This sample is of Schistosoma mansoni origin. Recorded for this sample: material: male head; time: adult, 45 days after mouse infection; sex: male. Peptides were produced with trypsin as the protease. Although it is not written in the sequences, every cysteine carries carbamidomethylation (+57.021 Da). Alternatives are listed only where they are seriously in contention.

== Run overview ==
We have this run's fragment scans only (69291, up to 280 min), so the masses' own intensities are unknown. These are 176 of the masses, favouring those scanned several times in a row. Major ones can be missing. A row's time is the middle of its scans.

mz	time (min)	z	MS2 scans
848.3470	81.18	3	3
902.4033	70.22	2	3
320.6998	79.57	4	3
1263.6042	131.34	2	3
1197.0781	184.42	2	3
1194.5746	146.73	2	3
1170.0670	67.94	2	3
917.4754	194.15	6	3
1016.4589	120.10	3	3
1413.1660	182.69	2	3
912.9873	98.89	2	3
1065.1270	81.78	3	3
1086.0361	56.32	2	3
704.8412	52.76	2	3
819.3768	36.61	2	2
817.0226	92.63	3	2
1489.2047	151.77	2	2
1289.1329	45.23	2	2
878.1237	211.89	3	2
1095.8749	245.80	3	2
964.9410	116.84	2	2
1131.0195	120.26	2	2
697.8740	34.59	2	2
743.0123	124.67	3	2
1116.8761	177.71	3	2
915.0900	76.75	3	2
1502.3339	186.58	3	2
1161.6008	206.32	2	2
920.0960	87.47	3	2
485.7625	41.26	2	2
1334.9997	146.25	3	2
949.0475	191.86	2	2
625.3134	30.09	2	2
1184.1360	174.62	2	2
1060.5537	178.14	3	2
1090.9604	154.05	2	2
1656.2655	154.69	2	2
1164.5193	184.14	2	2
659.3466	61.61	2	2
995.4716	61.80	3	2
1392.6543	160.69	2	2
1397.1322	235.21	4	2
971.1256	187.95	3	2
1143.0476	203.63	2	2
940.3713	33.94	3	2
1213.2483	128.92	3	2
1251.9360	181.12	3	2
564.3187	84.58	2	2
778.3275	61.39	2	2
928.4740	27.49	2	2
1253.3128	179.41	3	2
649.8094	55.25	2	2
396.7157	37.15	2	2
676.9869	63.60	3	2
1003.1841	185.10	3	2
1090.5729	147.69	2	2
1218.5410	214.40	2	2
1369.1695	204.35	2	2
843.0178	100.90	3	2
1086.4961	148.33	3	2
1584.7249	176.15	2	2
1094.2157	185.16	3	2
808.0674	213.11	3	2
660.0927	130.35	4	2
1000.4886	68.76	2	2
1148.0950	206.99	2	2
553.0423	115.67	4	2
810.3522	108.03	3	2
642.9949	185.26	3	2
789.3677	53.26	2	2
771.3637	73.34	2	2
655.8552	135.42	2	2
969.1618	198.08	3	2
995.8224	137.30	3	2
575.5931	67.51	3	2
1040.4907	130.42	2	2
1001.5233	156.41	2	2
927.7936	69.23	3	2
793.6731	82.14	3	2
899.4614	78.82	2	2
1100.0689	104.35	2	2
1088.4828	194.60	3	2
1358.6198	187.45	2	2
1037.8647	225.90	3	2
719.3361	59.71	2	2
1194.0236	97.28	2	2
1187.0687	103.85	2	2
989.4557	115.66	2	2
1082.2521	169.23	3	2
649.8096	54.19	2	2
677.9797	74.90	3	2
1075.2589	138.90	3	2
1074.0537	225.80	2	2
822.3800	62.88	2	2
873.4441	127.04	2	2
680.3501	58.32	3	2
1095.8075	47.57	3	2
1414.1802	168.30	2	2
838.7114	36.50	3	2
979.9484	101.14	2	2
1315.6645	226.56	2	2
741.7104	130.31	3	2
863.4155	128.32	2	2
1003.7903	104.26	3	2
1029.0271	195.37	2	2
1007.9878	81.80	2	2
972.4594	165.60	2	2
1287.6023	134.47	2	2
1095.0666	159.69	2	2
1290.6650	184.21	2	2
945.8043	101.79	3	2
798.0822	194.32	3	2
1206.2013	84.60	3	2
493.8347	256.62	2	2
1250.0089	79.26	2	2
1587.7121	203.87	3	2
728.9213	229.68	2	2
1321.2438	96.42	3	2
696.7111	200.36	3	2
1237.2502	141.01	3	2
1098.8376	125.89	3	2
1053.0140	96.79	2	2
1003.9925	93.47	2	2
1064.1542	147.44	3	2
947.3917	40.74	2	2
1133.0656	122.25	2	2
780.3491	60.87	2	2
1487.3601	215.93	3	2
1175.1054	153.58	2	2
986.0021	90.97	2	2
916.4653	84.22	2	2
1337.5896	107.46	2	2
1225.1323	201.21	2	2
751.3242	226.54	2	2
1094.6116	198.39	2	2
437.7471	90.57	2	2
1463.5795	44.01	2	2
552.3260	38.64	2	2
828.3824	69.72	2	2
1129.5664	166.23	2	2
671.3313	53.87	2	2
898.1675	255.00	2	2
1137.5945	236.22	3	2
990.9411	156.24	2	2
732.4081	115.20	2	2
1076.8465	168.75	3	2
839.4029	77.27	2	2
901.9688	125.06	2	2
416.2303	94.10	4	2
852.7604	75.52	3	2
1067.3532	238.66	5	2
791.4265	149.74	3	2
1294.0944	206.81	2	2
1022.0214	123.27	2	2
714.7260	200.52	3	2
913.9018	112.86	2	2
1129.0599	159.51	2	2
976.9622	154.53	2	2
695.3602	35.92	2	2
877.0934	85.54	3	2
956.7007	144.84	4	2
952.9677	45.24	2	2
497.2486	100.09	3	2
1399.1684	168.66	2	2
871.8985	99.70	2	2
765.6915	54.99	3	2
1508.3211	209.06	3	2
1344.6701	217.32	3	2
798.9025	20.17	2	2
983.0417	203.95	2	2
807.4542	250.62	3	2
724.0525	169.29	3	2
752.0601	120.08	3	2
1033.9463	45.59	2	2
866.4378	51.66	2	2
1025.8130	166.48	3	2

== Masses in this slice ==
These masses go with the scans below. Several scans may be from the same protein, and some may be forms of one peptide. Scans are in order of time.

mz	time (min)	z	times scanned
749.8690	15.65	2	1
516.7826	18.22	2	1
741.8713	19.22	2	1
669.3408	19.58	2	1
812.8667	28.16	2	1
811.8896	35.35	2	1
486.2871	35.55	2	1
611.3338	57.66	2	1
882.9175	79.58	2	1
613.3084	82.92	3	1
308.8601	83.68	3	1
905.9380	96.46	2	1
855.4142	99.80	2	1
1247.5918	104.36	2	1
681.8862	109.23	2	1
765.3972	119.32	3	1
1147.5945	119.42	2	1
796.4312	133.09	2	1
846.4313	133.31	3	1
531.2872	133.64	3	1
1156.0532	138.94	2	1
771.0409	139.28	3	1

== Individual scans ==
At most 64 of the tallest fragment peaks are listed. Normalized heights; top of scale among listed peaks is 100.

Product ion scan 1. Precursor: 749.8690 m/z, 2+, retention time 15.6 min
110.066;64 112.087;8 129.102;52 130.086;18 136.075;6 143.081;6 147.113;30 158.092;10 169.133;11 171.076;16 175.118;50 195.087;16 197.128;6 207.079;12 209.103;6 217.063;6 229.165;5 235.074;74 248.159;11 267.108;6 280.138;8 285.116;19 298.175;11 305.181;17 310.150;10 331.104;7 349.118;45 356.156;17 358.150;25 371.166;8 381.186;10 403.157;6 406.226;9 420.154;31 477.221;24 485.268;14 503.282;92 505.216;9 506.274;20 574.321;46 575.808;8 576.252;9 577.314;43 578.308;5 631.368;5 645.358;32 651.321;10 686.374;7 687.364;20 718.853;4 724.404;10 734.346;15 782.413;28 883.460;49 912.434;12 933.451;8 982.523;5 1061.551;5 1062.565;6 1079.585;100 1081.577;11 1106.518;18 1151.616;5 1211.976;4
Call: M(ox)SNAPVTHAAPTGTK, 0.99
Protein: Arrestin_C domain-containing protein (A0A3Q0KKE8)
Marked peaks:
- y11, 1079.585
- y5, 503.282
- b2, 235.074
- y1-H2O, 129.102
- y9, 883.460
- y6, 574.321
- b3, 349.118
- y7, 645.358
- b4, 420.154
- y1, 147.113
- y8, 782.413
- int. PVTHA, 506.274
- b3-CH4SO, 285.116
- y1-NH3, 130.086
- y3, 305.181
- b4-CH4SO, 356.156
- b2-CH4SO, 171.076
- y5-H2O, 485.268
- a2, 207.079
- y2, 248.159
- int. PV-CO, 169.133
- int. PVT, 298.175
- int. THA, 310.150
- int. THAA, 381.186
- y4, 406.226
- y12^2+, 575.808
- int. HAA, 280.138
- b3-H2O, 331.104
- int. AA, 143.081
- y11-NH3, 1062.565
- int. PV, 197.128
- int. HA, 209.103
- b2-H2O, 217.063
- y10, 982.523

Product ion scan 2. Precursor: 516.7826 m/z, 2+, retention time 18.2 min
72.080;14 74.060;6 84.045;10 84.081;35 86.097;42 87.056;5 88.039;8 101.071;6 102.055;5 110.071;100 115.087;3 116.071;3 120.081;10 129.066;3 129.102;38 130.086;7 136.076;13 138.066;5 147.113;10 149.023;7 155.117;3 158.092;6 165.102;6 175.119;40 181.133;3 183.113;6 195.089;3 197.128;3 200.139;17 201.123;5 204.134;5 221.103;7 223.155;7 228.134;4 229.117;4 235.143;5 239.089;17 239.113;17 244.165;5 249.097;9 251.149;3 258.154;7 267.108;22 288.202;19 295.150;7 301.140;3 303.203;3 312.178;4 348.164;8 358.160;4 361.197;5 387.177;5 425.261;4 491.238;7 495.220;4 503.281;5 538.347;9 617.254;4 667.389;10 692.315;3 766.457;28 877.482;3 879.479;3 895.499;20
Call: HEVEIIHR, 0.99
Protein: Arrestin_C domain-containing protein (A0A3Q0KKE8)
Marked peaks:
- immonium H, 110.071
- immonium L/I, 86.097
- y1, 175.119
- y6, 766.457
- b2, 267.108
- y7, 895.499
- a2, 239.113
- immonium V, 72.080
- y5, 667.389
- immonium E-H2O, 84.045
- y4, 538.347
- b2-H2O, 249.097
- b3-H2O, 348.164
- int. IH-CO, 223.155
- y2-NH3, 295.150
- y1-NH3, 158.092
- int. EV-CO, 201.123
- immonium E, 102.055
- b6^2+, 361.197
- y3, 425.261
- y2, 312.178
- int. EV, 229.117
- b4, 495.220
- int. EVE, 358.160
- int. IH, 251.149
- y7-H2O, 877.482

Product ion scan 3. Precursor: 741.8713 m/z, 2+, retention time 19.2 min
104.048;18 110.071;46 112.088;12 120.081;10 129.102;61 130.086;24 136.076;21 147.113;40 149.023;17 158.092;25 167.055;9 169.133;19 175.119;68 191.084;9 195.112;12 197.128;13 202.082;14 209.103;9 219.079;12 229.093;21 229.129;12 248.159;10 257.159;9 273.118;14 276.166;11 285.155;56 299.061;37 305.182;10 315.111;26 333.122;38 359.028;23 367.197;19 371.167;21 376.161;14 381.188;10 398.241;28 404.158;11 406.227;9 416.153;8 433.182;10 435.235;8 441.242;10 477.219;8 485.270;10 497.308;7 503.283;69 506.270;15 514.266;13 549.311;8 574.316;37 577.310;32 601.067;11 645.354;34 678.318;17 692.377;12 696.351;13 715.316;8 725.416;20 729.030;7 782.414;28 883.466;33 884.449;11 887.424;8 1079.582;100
Against scan 1, the neutral mass is about 16.00 Da lighter. Shared peaks include scan 1's y3, y4, y5, y6, y7, y8, y9 and y11. Moved by the same mass: that scan's b2 to 219.079, b3 to 333.122, b4 to 404.158.
Call: MSNAPVTHAAPTGTK, 0.99
Protein: Arrestin_C domain-containing protein (A0A3Q0KKE8)
Marked peaks:
- y11, 1079.582
- y5, 503.283
- y1-H2O, 129.102
- immonium H, 110.071
- y1, 147.113
- b3, 333.122
- y6, 574.316
- y7, 645.354
- y9, 883.466
- int. PVTHAA, 577.310
- y8, 782.414
- b3-H2O, 315.111
- y1-NH3, 130.086
- int. PV-CO, 169.133
- int. PVTHA, 506.270
- int. SN, 202.082
- a4, 376.161
- int. SNA, 273.118
- int. PV, 197.128
- b2, 219.079
- b4, 404.158
- y5-H2O, 485.270
- y3, 305.182
- y2, 248.159
- int. THAA, 381.188
- int. HA, 209.103
- a2, 191.084
- y4, 406.227
- int. PVTH, 435.235

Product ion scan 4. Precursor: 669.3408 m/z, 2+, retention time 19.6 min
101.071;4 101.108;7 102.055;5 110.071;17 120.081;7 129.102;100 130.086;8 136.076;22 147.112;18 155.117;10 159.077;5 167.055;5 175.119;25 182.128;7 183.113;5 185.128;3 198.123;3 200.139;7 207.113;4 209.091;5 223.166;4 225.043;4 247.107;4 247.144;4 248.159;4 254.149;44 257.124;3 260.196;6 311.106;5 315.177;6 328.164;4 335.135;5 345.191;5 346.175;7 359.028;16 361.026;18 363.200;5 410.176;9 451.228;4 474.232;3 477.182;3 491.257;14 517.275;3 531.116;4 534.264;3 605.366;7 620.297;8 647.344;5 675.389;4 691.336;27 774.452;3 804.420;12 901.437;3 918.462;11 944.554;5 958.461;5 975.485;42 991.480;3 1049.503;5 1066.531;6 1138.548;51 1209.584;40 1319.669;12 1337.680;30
Call: KAYGNLAEQSTR, 0.99
Protein: Arrestin_C domain-containing protein (A0A3Q0KKE8)
Marked peaks:
- y10, 1138.548
- b9, 975.485
- y11, 1209.584
- precursor, 1337.680
- y6, 691.336
- y1, 175.119
- immonium Y, 136.076
- y4, 491.257
- y7, 804.420
- y8, 918.462
- y5, 620.297
- b2-H2O, 182.128
- b2, 200.139
- a1, 101.108
- y6^2+, 346.175
- b6-H2O^2+, 315.177
- int. YGN, 335.135
- b2-NH3, 183.113
- b9-NH3, 958.461
- immonium E, 102.055
- b3, 363.200
- b3-H2O, 345.191
- b6, 647.344
- immonium Q, 101.071
- y8-NH3, 901.437
- b5, 534.264
- y4-NH3, 474.232
- int. LA, 185.128

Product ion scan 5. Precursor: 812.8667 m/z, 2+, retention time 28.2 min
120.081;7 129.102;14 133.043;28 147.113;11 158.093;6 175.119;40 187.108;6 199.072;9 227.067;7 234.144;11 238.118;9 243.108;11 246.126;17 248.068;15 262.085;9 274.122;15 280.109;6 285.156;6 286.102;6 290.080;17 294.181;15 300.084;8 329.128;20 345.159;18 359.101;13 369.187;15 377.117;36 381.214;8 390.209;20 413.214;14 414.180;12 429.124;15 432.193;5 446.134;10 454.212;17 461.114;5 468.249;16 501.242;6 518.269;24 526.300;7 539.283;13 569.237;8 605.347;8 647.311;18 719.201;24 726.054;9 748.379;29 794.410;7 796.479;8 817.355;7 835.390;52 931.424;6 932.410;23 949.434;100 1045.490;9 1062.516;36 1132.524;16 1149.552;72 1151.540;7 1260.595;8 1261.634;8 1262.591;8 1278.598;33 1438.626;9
Call: VSCESLNSTEQSQR, 0.99
Protein: Arrestin_C domain-containing protein (A0A3Q0KKE8)
Marked peaks:
- y8, 949.434
- y10, 1149.552
- y7, 835.390
- y1, 175.119
- y9, 1062.516
- y11, 1278.598
- immonium C(cam), 133.043
- y4, 518.269
- y8-NH3, 932.410
- b3-H2O, 329.128
- y3, 390.209
- y5, 647.311
- int. CE, 290.080
- y10-NH3, 1132.524
- int. SC, 248.068
- int. CE-CO, 262.085
- y12, 1438.626
- y9-NH3, 1045.490
- b2, 187.108
- y8-H2O, 931.424
- y4-NH3, 501.242
- y1-NH3, 158.093

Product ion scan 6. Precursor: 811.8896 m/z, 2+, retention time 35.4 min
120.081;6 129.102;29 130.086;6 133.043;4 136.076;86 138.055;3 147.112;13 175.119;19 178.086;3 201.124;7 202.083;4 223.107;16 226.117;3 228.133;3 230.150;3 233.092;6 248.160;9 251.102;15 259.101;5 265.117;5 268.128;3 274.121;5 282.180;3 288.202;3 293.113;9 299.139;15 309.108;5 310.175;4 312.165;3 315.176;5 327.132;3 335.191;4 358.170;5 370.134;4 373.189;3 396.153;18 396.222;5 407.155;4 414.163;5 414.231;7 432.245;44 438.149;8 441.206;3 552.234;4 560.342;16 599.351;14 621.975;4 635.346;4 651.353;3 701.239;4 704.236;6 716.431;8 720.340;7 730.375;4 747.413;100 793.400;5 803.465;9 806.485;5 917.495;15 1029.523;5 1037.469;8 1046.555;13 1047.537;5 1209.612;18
Call: YSYYENSGVKPSTK, 0.99
Protein: Arrestin_C domain-containing protein (A0A3Q0KKE8)
Marked peaks:
- immonium Y, 136.076
- y4, 432.245
- y1-H2O, 129.102
- y11, 1209.612
- b3-H2O, 396.153
- y5, 560.342
- a2, 223.107
- y9, 917.495
- b2, 251.102
- int. YY-CO, 299.139
- y1, 147.112
- y10, 1046.555
- y8, 803.465
- y2, 248.160
- int. YE, 293.113
- y7, 716.431
- y4-H2O, 414.231
- b2-H2O, 233.092
- y1-NH3, 130.086
- int. NSGV, 358.170
- b3, 414.163
- int. YE-CO, 265.117
- y10-NH3, 1029.523
- int. NSG, 259.101
- y3, 335.191
- int. NS, 202.083
- int. YEN, 407.155
- int. YY, 327.132
- y2-H2O, 230.150

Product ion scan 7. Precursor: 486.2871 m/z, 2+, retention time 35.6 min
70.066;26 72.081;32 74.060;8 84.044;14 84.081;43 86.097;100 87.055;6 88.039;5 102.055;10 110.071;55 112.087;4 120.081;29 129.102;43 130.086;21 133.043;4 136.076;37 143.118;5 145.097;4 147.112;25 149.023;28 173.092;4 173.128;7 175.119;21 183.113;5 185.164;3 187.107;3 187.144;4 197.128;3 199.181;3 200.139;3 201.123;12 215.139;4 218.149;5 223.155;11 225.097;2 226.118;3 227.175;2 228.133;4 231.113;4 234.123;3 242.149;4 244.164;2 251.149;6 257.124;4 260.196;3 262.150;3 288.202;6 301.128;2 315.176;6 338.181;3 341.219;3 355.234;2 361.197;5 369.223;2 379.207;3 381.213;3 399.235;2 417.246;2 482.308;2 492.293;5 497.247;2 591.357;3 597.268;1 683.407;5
Call: HIQLVYAK, 0.98
Protein: Arrestin_C domain-containing protein (A0A3Q0KKE8)
Marked peaks:
- immonium L/I, 86.097
- immonium H, 110.071
- immonium K-NH3, 84.081
- y1-H2O, 129.102
- immonium Y, 136.076
- immonium V, 72.081
- y1, 147.112
- y1-NH3, 130.086
- immonium Q-NH3, 84.044
- y2-NH3, 201.123
- a2, 223.155
- b2, 251.149
- b4, 492.293
- b3-H2O, 361.197
- y2, 218.149
- int. IQ, 242.149
- y3, 381.213
- b5, 591.357
- b3, 379.207
- int. QLV, 341.219
- y2-H2O, 200.139
- int. IQL, 355.234

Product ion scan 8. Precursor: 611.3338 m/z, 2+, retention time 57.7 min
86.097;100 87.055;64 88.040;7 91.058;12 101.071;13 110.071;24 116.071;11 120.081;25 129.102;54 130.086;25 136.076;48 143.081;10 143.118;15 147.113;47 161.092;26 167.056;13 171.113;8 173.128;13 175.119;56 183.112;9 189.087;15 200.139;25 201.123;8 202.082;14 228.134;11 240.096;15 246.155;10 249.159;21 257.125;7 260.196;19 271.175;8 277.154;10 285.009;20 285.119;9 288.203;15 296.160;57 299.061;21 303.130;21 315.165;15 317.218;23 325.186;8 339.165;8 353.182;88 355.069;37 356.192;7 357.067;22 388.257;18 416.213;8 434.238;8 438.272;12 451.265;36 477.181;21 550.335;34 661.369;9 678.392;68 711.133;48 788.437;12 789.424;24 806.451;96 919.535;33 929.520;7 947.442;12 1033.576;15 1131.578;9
Call: TSNLQQVYIR, 0.99
Protein: Small nuclear ribonucleoprotein Sm D3 (Q4JHT3)
Marked peaks:
- immonium L/I, 86.097
- y6, 806.451
- y5, 678.392
- immonium N, 87.055
- y1, 175.119
- immonium Y, 136.076
- y3, 451.265
- y4, 550.335
- y7, 919.535
- a2, 161.092
- int. NL-CO, 200.139
- y6-NH3, 789.424
- int. YI-CO, 249.159
- b3, 303.130
- int. SNL, 315.165
- y8, 1033.576
- y2, 288.203
- b2, 189.087
- int. SN, 202.082
- immonium Q, 101.071
- int. NL, 228.134
- int. YI, 277.154
- y5-NH3, 661.369
- b3-H2O, 285.119
- b4, 416.213
- y2-NH3, 271.175
- y3-NH3, 434.238
- int. NLQ, 356.192
- int. QQ, 257.125

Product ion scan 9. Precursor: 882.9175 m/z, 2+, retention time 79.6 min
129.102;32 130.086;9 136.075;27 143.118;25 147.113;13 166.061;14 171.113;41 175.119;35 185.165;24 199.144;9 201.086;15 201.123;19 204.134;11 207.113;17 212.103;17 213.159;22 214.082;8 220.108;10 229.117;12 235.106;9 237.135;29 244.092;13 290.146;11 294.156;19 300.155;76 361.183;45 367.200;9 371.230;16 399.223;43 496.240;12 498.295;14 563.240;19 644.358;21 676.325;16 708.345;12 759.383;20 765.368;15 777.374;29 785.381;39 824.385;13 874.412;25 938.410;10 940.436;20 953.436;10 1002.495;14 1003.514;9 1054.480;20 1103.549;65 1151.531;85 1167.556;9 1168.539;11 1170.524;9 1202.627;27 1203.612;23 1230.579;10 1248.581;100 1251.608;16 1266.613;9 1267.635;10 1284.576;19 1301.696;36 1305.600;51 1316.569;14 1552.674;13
Call: VLSCGPPNYTLSN(deam)GER, 0.98
Protein: Arrestin_C domain-containing protein (A0A3Q0KKE8)
Marked peaks:
- y11, 1248.581
- y10, 1151.531
- y12, 1305.600
- y3, 361.183
- y1, 175.119
- y7, 777.374
- immonium Y, 136.075
- a2, 185.165
- b2, 213.159
- y9, 1054.480
- y8, 940.436
- y5, 563.240
- y6, 676.325
- y14, 1552.674
- y11-H2O, 1230.579

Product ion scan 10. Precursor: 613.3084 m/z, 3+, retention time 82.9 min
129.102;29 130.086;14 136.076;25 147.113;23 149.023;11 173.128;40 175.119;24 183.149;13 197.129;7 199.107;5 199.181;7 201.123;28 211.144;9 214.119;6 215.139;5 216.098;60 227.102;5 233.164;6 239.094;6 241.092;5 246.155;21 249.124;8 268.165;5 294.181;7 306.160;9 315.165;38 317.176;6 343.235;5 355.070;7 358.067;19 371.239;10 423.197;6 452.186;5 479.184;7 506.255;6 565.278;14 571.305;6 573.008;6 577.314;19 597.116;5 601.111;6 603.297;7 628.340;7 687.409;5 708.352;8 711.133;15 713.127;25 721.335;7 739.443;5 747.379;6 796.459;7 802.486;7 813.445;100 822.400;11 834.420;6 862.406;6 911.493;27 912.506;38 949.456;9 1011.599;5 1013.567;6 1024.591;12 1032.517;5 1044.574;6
Call: KFTCQEPEFIQSPVK, 0.60; else TVCTIRYTANHCTIK, 0.05; else something else, 0.35
More than one peptide fits the precursor and some of the fragments.
Protein: Arrestin_C domain-containing protein (A0A3Q0KKE8), if the peptide is right
Marked peaks for the first candidate:
- y1-H2O, 129.102
- y1, 147.113
- y1-NH3, 130.086
- y9, 1044.574
- y3, 343.235

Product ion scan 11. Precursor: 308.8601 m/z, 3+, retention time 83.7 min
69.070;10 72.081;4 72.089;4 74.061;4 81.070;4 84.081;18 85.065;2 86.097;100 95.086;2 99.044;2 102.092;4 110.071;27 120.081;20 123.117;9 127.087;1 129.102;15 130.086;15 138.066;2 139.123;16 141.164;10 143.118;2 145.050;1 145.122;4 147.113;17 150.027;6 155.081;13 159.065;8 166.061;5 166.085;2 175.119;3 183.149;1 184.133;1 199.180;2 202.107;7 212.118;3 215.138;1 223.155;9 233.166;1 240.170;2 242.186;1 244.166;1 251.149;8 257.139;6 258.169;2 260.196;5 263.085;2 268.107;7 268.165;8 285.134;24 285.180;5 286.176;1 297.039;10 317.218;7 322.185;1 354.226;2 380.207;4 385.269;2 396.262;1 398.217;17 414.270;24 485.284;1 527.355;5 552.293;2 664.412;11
Call: IFHIPGLK, 0.99
Protein: Arrestin_C domain-containing protein (A0A3Q0KKE8)
Marked peaks:
- immonium L/I, 86.097
- immonium H, 110.071
- int. FH, 285.134
- y4, 414.270
- immonium F, 120.081
- immonium K-NH3, 84.081
- y1, 147.113
- b3, 398.217
- y1-H2O, 129.102
- y1-NH3, 130.086
- int. PG, 155.081
- y6, 664.412
- int. HI-CO, 223.155
- int. IPG, 268.165
- int. HI, 251.149
- y3, 317.218
- int. FH-CO, 257.139
- y2, 260.196
- y5, 527.355
- b3-H2O, 380.207
- y1^2+, 74.061
- y2-H2O, 242.186
- a2, 233.166
- y4-H2O, 396.262
- int. PG-CO, 127.087

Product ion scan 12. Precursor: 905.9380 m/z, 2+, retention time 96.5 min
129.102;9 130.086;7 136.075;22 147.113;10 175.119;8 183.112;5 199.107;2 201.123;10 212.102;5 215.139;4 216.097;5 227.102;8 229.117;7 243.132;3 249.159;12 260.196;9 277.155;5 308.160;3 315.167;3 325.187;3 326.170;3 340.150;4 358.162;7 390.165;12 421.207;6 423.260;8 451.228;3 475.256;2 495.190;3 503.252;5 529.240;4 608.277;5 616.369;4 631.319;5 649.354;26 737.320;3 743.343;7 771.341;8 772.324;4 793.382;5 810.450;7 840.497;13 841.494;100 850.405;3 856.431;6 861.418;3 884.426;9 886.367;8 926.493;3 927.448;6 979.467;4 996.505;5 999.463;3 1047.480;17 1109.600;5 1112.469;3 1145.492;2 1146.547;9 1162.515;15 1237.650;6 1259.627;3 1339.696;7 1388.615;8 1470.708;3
Call: YLGEGNHIYDPEYLK, 0.99
Protein: Arrestin_C domain-containing protein (A0A3Q0KKE8)
Marked peaks:
- y5, 649.354
- immonium Y, 136.075
- b9, 1047.480
- b10, 1162.515
- a2, 249.159
- int. PEY, 390.165
- y1, 147.113
- y1-H2O, 129.102
- y2, 260.196
- b8, 884.426
- y3, 423.260
- b7, 771.341
- b12, 1388.615
- y1-NH3, 130.086
- a7, 743.343
- a8, 856.431
- y7, 927.448
- int. PEYL, 503.252
- b2, 277.155
- int. HIYD, 529.240
- b10-NH3, 1145.492
Apparently also in the isolation window: EVELTGALADGHGAEVLK, charge 2, m/z 904.97; its peaks: b2 229.117, b3 358.162, y6 616.369, y8 810.450, y10 996.505, y11 1109.600, y13 1237.650

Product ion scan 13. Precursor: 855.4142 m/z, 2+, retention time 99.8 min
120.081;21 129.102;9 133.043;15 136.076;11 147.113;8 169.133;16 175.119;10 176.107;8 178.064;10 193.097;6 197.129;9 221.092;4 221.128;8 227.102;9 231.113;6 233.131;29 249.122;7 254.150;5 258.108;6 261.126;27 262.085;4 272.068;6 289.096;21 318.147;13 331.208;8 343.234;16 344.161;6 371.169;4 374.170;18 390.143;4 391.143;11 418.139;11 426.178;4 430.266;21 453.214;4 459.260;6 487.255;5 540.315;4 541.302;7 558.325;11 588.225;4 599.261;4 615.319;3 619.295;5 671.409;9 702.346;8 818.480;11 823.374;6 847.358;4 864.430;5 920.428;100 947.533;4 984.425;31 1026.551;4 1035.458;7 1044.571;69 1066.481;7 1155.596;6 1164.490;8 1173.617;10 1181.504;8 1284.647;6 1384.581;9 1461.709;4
Call: FTCQEPEFIQSPVK, 0.99
Protein: Arrestin_C domain-containing protein (A0A3Q0KKE8)
Marked peaks:
- y9, 1044.571
- immonium F, 120.081
- y4, 430.266
- int. PEF, 374.170
- y3, 343.234
- immonium C(cam), 133.043
- b3-H2O, 391.143
- y7, 818.480
- int. CQE, 418.139
- y5, 558.325
- y10, 1173.617
- y1-H2O, 129.102
- y6, 671.409
- y1, 147.113
- a2, 221.128
- int. PEFIQS, 702.346
- b2, 249.122
- y5-NH3, 541.302
- y11-NH3, 1284.647
- y10-H2O, 1155.596
- b2-H2O, 231.113
- int. PEFI, 487.255
- y12, 1461.709
- int. TCQ, 390.143
- y8, 947.533
- y5-H2O, 540.315
- y9-H2O, 1026.551

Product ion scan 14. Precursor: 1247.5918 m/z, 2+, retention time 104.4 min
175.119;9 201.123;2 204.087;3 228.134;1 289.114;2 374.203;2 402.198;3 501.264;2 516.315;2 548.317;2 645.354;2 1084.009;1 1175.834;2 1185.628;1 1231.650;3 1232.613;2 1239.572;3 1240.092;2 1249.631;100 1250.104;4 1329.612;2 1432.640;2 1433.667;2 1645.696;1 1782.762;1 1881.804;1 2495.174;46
Call: SSNIVIVHAEDSTSNYNDIYPR, 0.90
Protein: Arrestin_C domain-containing protein (A0A3Q0KKE8)
Marked peaks:
- y1, 175.119
- b4, 402.198
- y4, 548.317
- a4, 374.203
- b5, 501.264
- y11, 1329.612
- b3, 289.114

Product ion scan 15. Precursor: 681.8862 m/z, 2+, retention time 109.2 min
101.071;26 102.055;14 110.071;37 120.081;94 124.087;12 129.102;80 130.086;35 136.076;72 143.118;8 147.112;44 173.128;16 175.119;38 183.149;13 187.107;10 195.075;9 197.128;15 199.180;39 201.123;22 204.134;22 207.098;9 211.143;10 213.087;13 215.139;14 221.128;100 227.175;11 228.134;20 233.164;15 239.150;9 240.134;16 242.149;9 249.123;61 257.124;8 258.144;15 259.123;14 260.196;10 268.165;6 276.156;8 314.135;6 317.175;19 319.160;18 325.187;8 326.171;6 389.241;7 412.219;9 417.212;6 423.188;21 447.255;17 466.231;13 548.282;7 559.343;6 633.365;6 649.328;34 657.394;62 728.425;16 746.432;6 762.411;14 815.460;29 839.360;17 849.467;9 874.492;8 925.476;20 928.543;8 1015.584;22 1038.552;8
Call: TFVSLSAPLGGSVK, 0.99
Protein: Phosphatidylcholine-sterol acyltransferase (Lecithin-cholesterol acyltransferase)/ Phospholipase A (A0A3Q0KSH1)
Marked peaks:
- a2, 221.128
- immonium F, 120.081
- y1-H2O, 129.102
- y7, 657.394
- b2, 249.123
- y1, 147.112
- y1-NH3, 130.086
- y9, 815.460
- y11, 1015.584
- int. LGG, 228.134
- y5, 447.255
- y8, 728.425
- int. PLGGS, 412.219
- y10, 928.543
- int. PLGG, 325.187
- b4-H2O, 417.212
- int. PLG, 268.165
Apparently also in the isolation window: NPDLYIPVYDR, charge 2, m/z 682.84; its peaks: y1 175.119, y5 649.328, y6 762.411, y7 925.476, y8 1038.552

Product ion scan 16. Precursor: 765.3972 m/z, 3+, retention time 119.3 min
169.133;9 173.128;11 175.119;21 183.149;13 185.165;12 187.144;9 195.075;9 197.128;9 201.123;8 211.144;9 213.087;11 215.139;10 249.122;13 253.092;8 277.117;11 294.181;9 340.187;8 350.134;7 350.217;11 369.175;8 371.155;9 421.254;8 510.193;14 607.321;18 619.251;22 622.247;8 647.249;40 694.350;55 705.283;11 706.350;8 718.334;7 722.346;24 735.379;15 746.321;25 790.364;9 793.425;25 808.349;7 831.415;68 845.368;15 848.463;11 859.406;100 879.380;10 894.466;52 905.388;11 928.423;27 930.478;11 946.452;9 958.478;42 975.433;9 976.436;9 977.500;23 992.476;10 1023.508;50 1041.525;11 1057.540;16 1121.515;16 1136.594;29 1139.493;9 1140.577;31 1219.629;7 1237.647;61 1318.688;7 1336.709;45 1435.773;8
Call: VLHDAEGHVVTLETVSGEVFR, 0.99
Protein: Small nuclear ribonucleoprotein Sm D3 (Q4JHT3)
Marked peaks:
- b8, 859.406
- a8, 831.415
- y11, 1237.647
- y6, 694.350
- y8, 894.466
- y9, 1023.508
- y12, 1336.709
- b9, 958.478
- b11-H2O, 1140.577
- y10, 1136.594
- y7, 793.425
- b7, 722.346
- y1, 175.119
- y5, 607.321
- b10, 1057.540
- a2, 185.165
- y19^2+, 1041.525
- a9, 930.478
- b3, 350.217
- int. TL, 215.139
- int. TL-H2O, 197.128
- int. TL-CO, 187.144
- y3, 421.254
- y13, 1435.773
- int. HD, 253.092
- y12-H2O, 1318.688
- y11-H2O, 1219.629
Apparently also in the isolation window: TVPIELASVMDNDK, charge 2, m/z 766.39; its peaks: b2 201.123, y5 622.247, y7 808.349, y9 992.476, y10 1121.515

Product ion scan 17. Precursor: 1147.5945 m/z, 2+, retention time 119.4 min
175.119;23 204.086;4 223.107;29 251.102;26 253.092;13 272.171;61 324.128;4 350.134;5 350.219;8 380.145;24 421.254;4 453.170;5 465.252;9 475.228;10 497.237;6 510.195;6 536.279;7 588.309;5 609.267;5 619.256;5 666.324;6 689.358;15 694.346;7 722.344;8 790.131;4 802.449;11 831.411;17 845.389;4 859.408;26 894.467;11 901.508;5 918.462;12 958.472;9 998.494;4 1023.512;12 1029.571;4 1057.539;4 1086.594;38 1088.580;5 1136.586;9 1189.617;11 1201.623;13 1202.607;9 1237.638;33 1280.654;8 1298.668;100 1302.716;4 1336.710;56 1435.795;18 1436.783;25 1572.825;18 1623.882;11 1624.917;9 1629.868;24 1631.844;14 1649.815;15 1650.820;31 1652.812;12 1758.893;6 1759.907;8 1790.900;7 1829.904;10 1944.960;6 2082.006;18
Same neutral mass as scan 16, in a different charge state and at about the same time. Shared peaks include scan 16's y3, y6, y8, y9, y10, y11, y12 and y13.
Call: VLHDAEGHVVTLETVSGEVFR, 0.99
Protein: Small nuclear ribonucleoprotein Sm D3 (Q4JHT3)
Marked peaks:
- y12, 1336.710
- y11, 1237.638
- b8, 859.408
- y15, 1629.868
- y1, 175.119
- y14, 1572.825
- y19, 2082.006
- y13, 1435.795
- a8, 831.411
- y9, 1023.512
- y8, 894.467
- y17, 1829.904
- y10, 1136.586
- b4, 465.252
- b9, 958.472
- b3, 350.219
- b7, 722.344
- y16 M+1, 1759.907
- y6, 694.346
- b5, 536.279
- y16, 1758.893
- y18, 1944.960
- int. HDAE, 453.170
- y3, 421.254
- b10, 1057.539
- int. HDA, 324.128

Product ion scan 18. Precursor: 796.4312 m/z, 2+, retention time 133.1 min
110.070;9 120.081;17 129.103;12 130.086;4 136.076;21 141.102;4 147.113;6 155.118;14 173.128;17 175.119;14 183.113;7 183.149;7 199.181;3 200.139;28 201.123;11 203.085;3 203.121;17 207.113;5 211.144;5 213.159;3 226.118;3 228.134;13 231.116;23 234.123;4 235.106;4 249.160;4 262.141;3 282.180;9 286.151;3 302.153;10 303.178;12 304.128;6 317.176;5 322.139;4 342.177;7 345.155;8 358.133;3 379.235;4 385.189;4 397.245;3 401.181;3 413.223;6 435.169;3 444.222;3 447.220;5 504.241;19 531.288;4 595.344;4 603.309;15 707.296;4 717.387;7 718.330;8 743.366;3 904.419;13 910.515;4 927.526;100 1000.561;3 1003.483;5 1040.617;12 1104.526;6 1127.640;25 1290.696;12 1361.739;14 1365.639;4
Call: VMAYSLPISVVEQR, 0.99
Protein: Arrestin_C domain-containing protein (A0A3Q0KKE8)
Marked peaks:
- y8, 927.526
- y10, 1127.640
- b2, 231.116
- immonium Y, 136.076
- int. SL-CO, 173.128
- a2, 203.121
- y1, 175.119
- y12, 1361.739
- y2, 303.178
- y9, 1040.617
- y11, 1290.696
- int. SL, 201.123
- b3, 302.153
- y6, 717.387
- int. LP-CO, 183.149
- int. SL-H2O, 183.113
- int. AYS-H2O, 304.128
- int. LP, 211.144
- int. AY-CO, 207.113
- int. AY, 235.106
- y4, 531.288
- int. AYS, 322.139
- int. PISV, 397.245
- y2-NH3, 286.151
- int. MA, 203.085
Apparently also in the isolation window: NINFTVWDVGGQDK, charge 2, m/z 796.89; its peaks: y1 147.113, b2 228.134, y2 262.141, b3 342.177, y4 447.220, y5 504.241, y6 603.309, y8 904.419, y9 1003.483, y10 1104.526, y12 1365.639

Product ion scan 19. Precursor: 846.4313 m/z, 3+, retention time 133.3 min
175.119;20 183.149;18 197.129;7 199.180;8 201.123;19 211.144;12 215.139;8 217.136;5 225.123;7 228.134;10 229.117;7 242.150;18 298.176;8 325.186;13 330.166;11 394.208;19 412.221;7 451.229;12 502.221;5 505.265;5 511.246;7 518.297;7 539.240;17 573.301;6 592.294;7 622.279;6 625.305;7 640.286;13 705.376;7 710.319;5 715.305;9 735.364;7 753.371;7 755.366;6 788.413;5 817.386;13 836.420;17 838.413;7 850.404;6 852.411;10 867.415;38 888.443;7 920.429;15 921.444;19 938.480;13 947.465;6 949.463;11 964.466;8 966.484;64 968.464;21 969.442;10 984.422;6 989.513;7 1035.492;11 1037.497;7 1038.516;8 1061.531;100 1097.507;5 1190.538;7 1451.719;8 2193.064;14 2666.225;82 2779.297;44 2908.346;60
Call: AGCHLTLNVPINSVPQSCLESLK, 0.90
Protein: Arrestin_C domain-containing protein (A0A3Q0KKE8)
Marked peaks:
- y9, 1061.531
- b9, 966.484
- b8, 867.415
- y7, 836.420
- b5, 539.240
- b6, 640.286
- int. PIN, 325.186
- int. LES, 330.166
- b9-NH3, 949.463
- int. PQSCLE, 715.305
- b7, 753.371
- a5, 511.246
- b7-H2O, 735.364
- int. PINS, 412.221
- b6-H2O, 622.279

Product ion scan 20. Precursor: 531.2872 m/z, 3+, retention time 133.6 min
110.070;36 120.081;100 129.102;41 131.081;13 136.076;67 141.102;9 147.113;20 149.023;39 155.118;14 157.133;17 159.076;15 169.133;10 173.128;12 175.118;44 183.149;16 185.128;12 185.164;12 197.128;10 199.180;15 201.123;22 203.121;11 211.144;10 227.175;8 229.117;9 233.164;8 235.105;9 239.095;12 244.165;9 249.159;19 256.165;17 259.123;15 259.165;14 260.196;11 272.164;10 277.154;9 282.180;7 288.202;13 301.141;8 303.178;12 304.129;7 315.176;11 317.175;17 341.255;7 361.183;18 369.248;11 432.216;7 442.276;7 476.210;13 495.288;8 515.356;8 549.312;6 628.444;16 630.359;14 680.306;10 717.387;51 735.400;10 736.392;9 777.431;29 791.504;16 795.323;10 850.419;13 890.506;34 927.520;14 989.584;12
The same neutral mass as scan 18, at another charge. Shared peaks include scan 18's y1, y2, y6 and y8.
Call: VMAYSLPISVVEQR, 0.90
Protein: Arrestin_C domain-containing protein (A0A3Q0KKE8)
Marked peaks:
- immonium Y, 136.076
- y6, 717.387
- y1, 175.118
- y5, 630.359
- y8, 927.520
- y2, 303.178
- a2, 203.121
- y3, 432.216

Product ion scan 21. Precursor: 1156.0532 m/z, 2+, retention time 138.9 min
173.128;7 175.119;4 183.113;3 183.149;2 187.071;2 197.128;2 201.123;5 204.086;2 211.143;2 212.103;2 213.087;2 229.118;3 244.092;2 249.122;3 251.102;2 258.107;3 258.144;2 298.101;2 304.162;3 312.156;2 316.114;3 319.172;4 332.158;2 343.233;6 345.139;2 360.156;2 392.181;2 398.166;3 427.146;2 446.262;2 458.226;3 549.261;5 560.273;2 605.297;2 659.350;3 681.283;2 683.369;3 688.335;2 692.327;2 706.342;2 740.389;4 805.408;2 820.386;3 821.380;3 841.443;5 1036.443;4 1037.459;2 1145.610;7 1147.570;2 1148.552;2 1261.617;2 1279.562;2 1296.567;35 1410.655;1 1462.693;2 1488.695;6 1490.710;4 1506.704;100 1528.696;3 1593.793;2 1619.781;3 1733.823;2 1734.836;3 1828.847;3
Call: VTFTENLPLPYSEAAETESGR, 0.99
Protein: Arrestin_C domain-containing protein (A0A3Q0KKE8)
Marked peaks:
- y14, 1506.704
- y12, 1296.567
- a2, 173.128
- y14-H2O, 1488.695
- b2, 201.123
- y5, 549.261
- y1, 175.119
- y10, 1036.443
- y3, 319.172
- y8, 820.386
- int. TF, 249.122
- y15, 1619.781
- int. TENL, 458.226
- y16 M+1, 1734.836
- b2-H2O, 183.113
- int. TEN, 345.139
- b5-H2O, 560.273
- b7, 805.408
- b6, 692.327
- y16, 1733.823
- int. LP, 211.143
- int. YS, 251.102
- int. LP-CO, 183.149
- int. EN, 244.092

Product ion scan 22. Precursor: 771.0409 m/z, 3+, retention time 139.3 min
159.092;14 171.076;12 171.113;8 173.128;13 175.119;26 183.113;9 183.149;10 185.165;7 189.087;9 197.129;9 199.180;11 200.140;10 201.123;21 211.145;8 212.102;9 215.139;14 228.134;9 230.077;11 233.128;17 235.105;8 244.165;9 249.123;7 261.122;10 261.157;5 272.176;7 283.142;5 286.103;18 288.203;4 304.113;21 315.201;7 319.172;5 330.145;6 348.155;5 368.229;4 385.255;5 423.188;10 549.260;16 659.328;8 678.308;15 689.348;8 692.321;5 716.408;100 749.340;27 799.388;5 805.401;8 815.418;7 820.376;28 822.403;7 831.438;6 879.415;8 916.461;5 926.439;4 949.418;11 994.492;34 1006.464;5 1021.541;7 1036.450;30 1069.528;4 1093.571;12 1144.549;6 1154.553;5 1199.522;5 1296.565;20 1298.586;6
Same neutral mass as scan 21, in a different charge state and at about the same time. Shared peaks include that scan's b6, b7, y1, y3, y5, y8, y10 and y12.
Call: VTFTENLPLPYSEAAETESGR, 0.99
Protein: Arrestin_C domain-containing protein (A0A3Q0KKE8)
Marked peaks:
- y10, 1036.450
- y8, 820.376
- y7, 749.340
- y1, 175.119
- b2, 201.123
- y12, 1296.565
- y5, 549.260
- y6, 678.308
- a2, 173.128
- y9, 949.418
- b2-H2O, 183.113
- b7, 805.401
- int. PYS-H2O, 330.145
- y11, 1199.522
- y3, 319.172
- b6, 692.321
- int. PYS, 348.155

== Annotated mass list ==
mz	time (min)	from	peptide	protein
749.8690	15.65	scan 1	M(ox)SNAPVTHAAPTGTK	Arrestin_C domain-containing protein (A0A3Q0KKE8)
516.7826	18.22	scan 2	HEVEIIHR	Arrestin_C domain-containing protein (A0A3Q0KKE8)
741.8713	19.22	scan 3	MSNAPVTHAAPTGTK	Arrestin_C domain-containing protein (A0A3Q0KKE8)
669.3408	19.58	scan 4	KAYGNLAEQSTR	Arrestin_C domain-containing protein (A0A3Q0KKE8)
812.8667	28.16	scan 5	VSCESLNSTEQSQR	Arrestin_C domain-containing protein (A0A3Q0KKE8)
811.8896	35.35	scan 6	YSYYENSGVKPSTK	Arrestin_C domain-containing protein (A0A3Q0KKE8)
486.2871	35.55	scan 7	HIQLVYAK	Arrestin_C domain-containing protein (A0A3Q0KKE8)
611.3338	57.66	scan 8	TSNLQQVYIR	Small nuclear ribonucleoprotein Sm D3 (Q4JHT3)
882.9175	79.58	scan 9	VLSCGPPNYTLSN(deam)GER	Arrestin_C domain-containing protein (A0A3Q0KKE8)
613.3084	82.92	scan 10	KFTCQEPEFIQSPVK (uncertain)	Arrestin_C domain-containing protein (A0A3Q0KKE8), if the peptide is right
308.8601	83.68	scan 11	IFHIPGLK	Arrestin_C domain-containing protein (A0A3Q0KKE8)
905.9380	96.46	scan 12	YLGEGNHIYDPEYLK	Arrestin_C domain-containing protein (A0A3Q0KKE8)
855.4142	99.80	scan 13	FTCQEPEFIQSPVK	Arrestin_C domain-containing protein (A0A3Q0KKE8)
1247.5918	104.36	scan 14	SSNIVIVHAEDSTSNYNDIYPR	Arrestin_C domain-containing protein (A0A3Q0KKE8)
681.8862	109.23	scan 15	TFVSLSAPLGGSVK	Phosphatidylcholine-sterol acyltransferase (Lecithin-cholesterol acyltransferase)/ Phospholipase A (A0A3Q0KSH1)
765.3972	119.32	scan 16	VLHDAEGHVVTLETVSGEVFR	Small nuclear ribonucleoprotein Sm D3 (Q4JHT3)
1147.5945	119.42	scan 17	VLHDAEGHVVTLETVSGEVFR	Small nuclear ribonucleoprotein Sm D3 (Q4JHT3)
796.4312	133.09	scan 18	VMAYSLPISVVEQR	Arrestin_C domain-containing protein (A0A3Q0KKE8)
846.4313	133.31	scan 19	AGCHLTLNVPINSVPQSCLESLK	Arrestin_C domain-containing protein (A0A3Q0KKE8)
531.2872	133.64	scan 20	VMAYSLPISVVEQR	Arrestin_C domain-containing protein (A0A3Q0KKE8)
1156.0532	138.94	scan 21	VTFTENLPLPYSEAAETESGR	Arrestin_C domain-containing protein (A0A3Q0KKE8)
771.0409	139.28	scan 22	VTFTENLPLPYSEAAETESGR	Arrestin_C domain-containing protein (A0A3Q0KKE8)

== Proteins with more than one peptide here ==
- Scans 1, 2, 3, 4, 5, 6, 7, 9, 11, 12, 13, 14, 18, 19, 20, 21 and 22: 14 peptides of Arrestin_C domain-containing protein (A0A3Q0KKE8). These scans cover residues 33-44, 70-83, 246-267, 292-299, 321-335, 453-466, 515-522, 551-566, 618-625, 651-671, 688-701, 718-740, 755-768 and 776-790 of its 800 residues. Scan 10 may belong here too.
- Scans 8, 16 and 17: 2 peptides of Small nuclear ribonucleoprotein Sm D3 (Q4JHT3). These scans cover residues 9-29 and 55-64 of its 130 residues.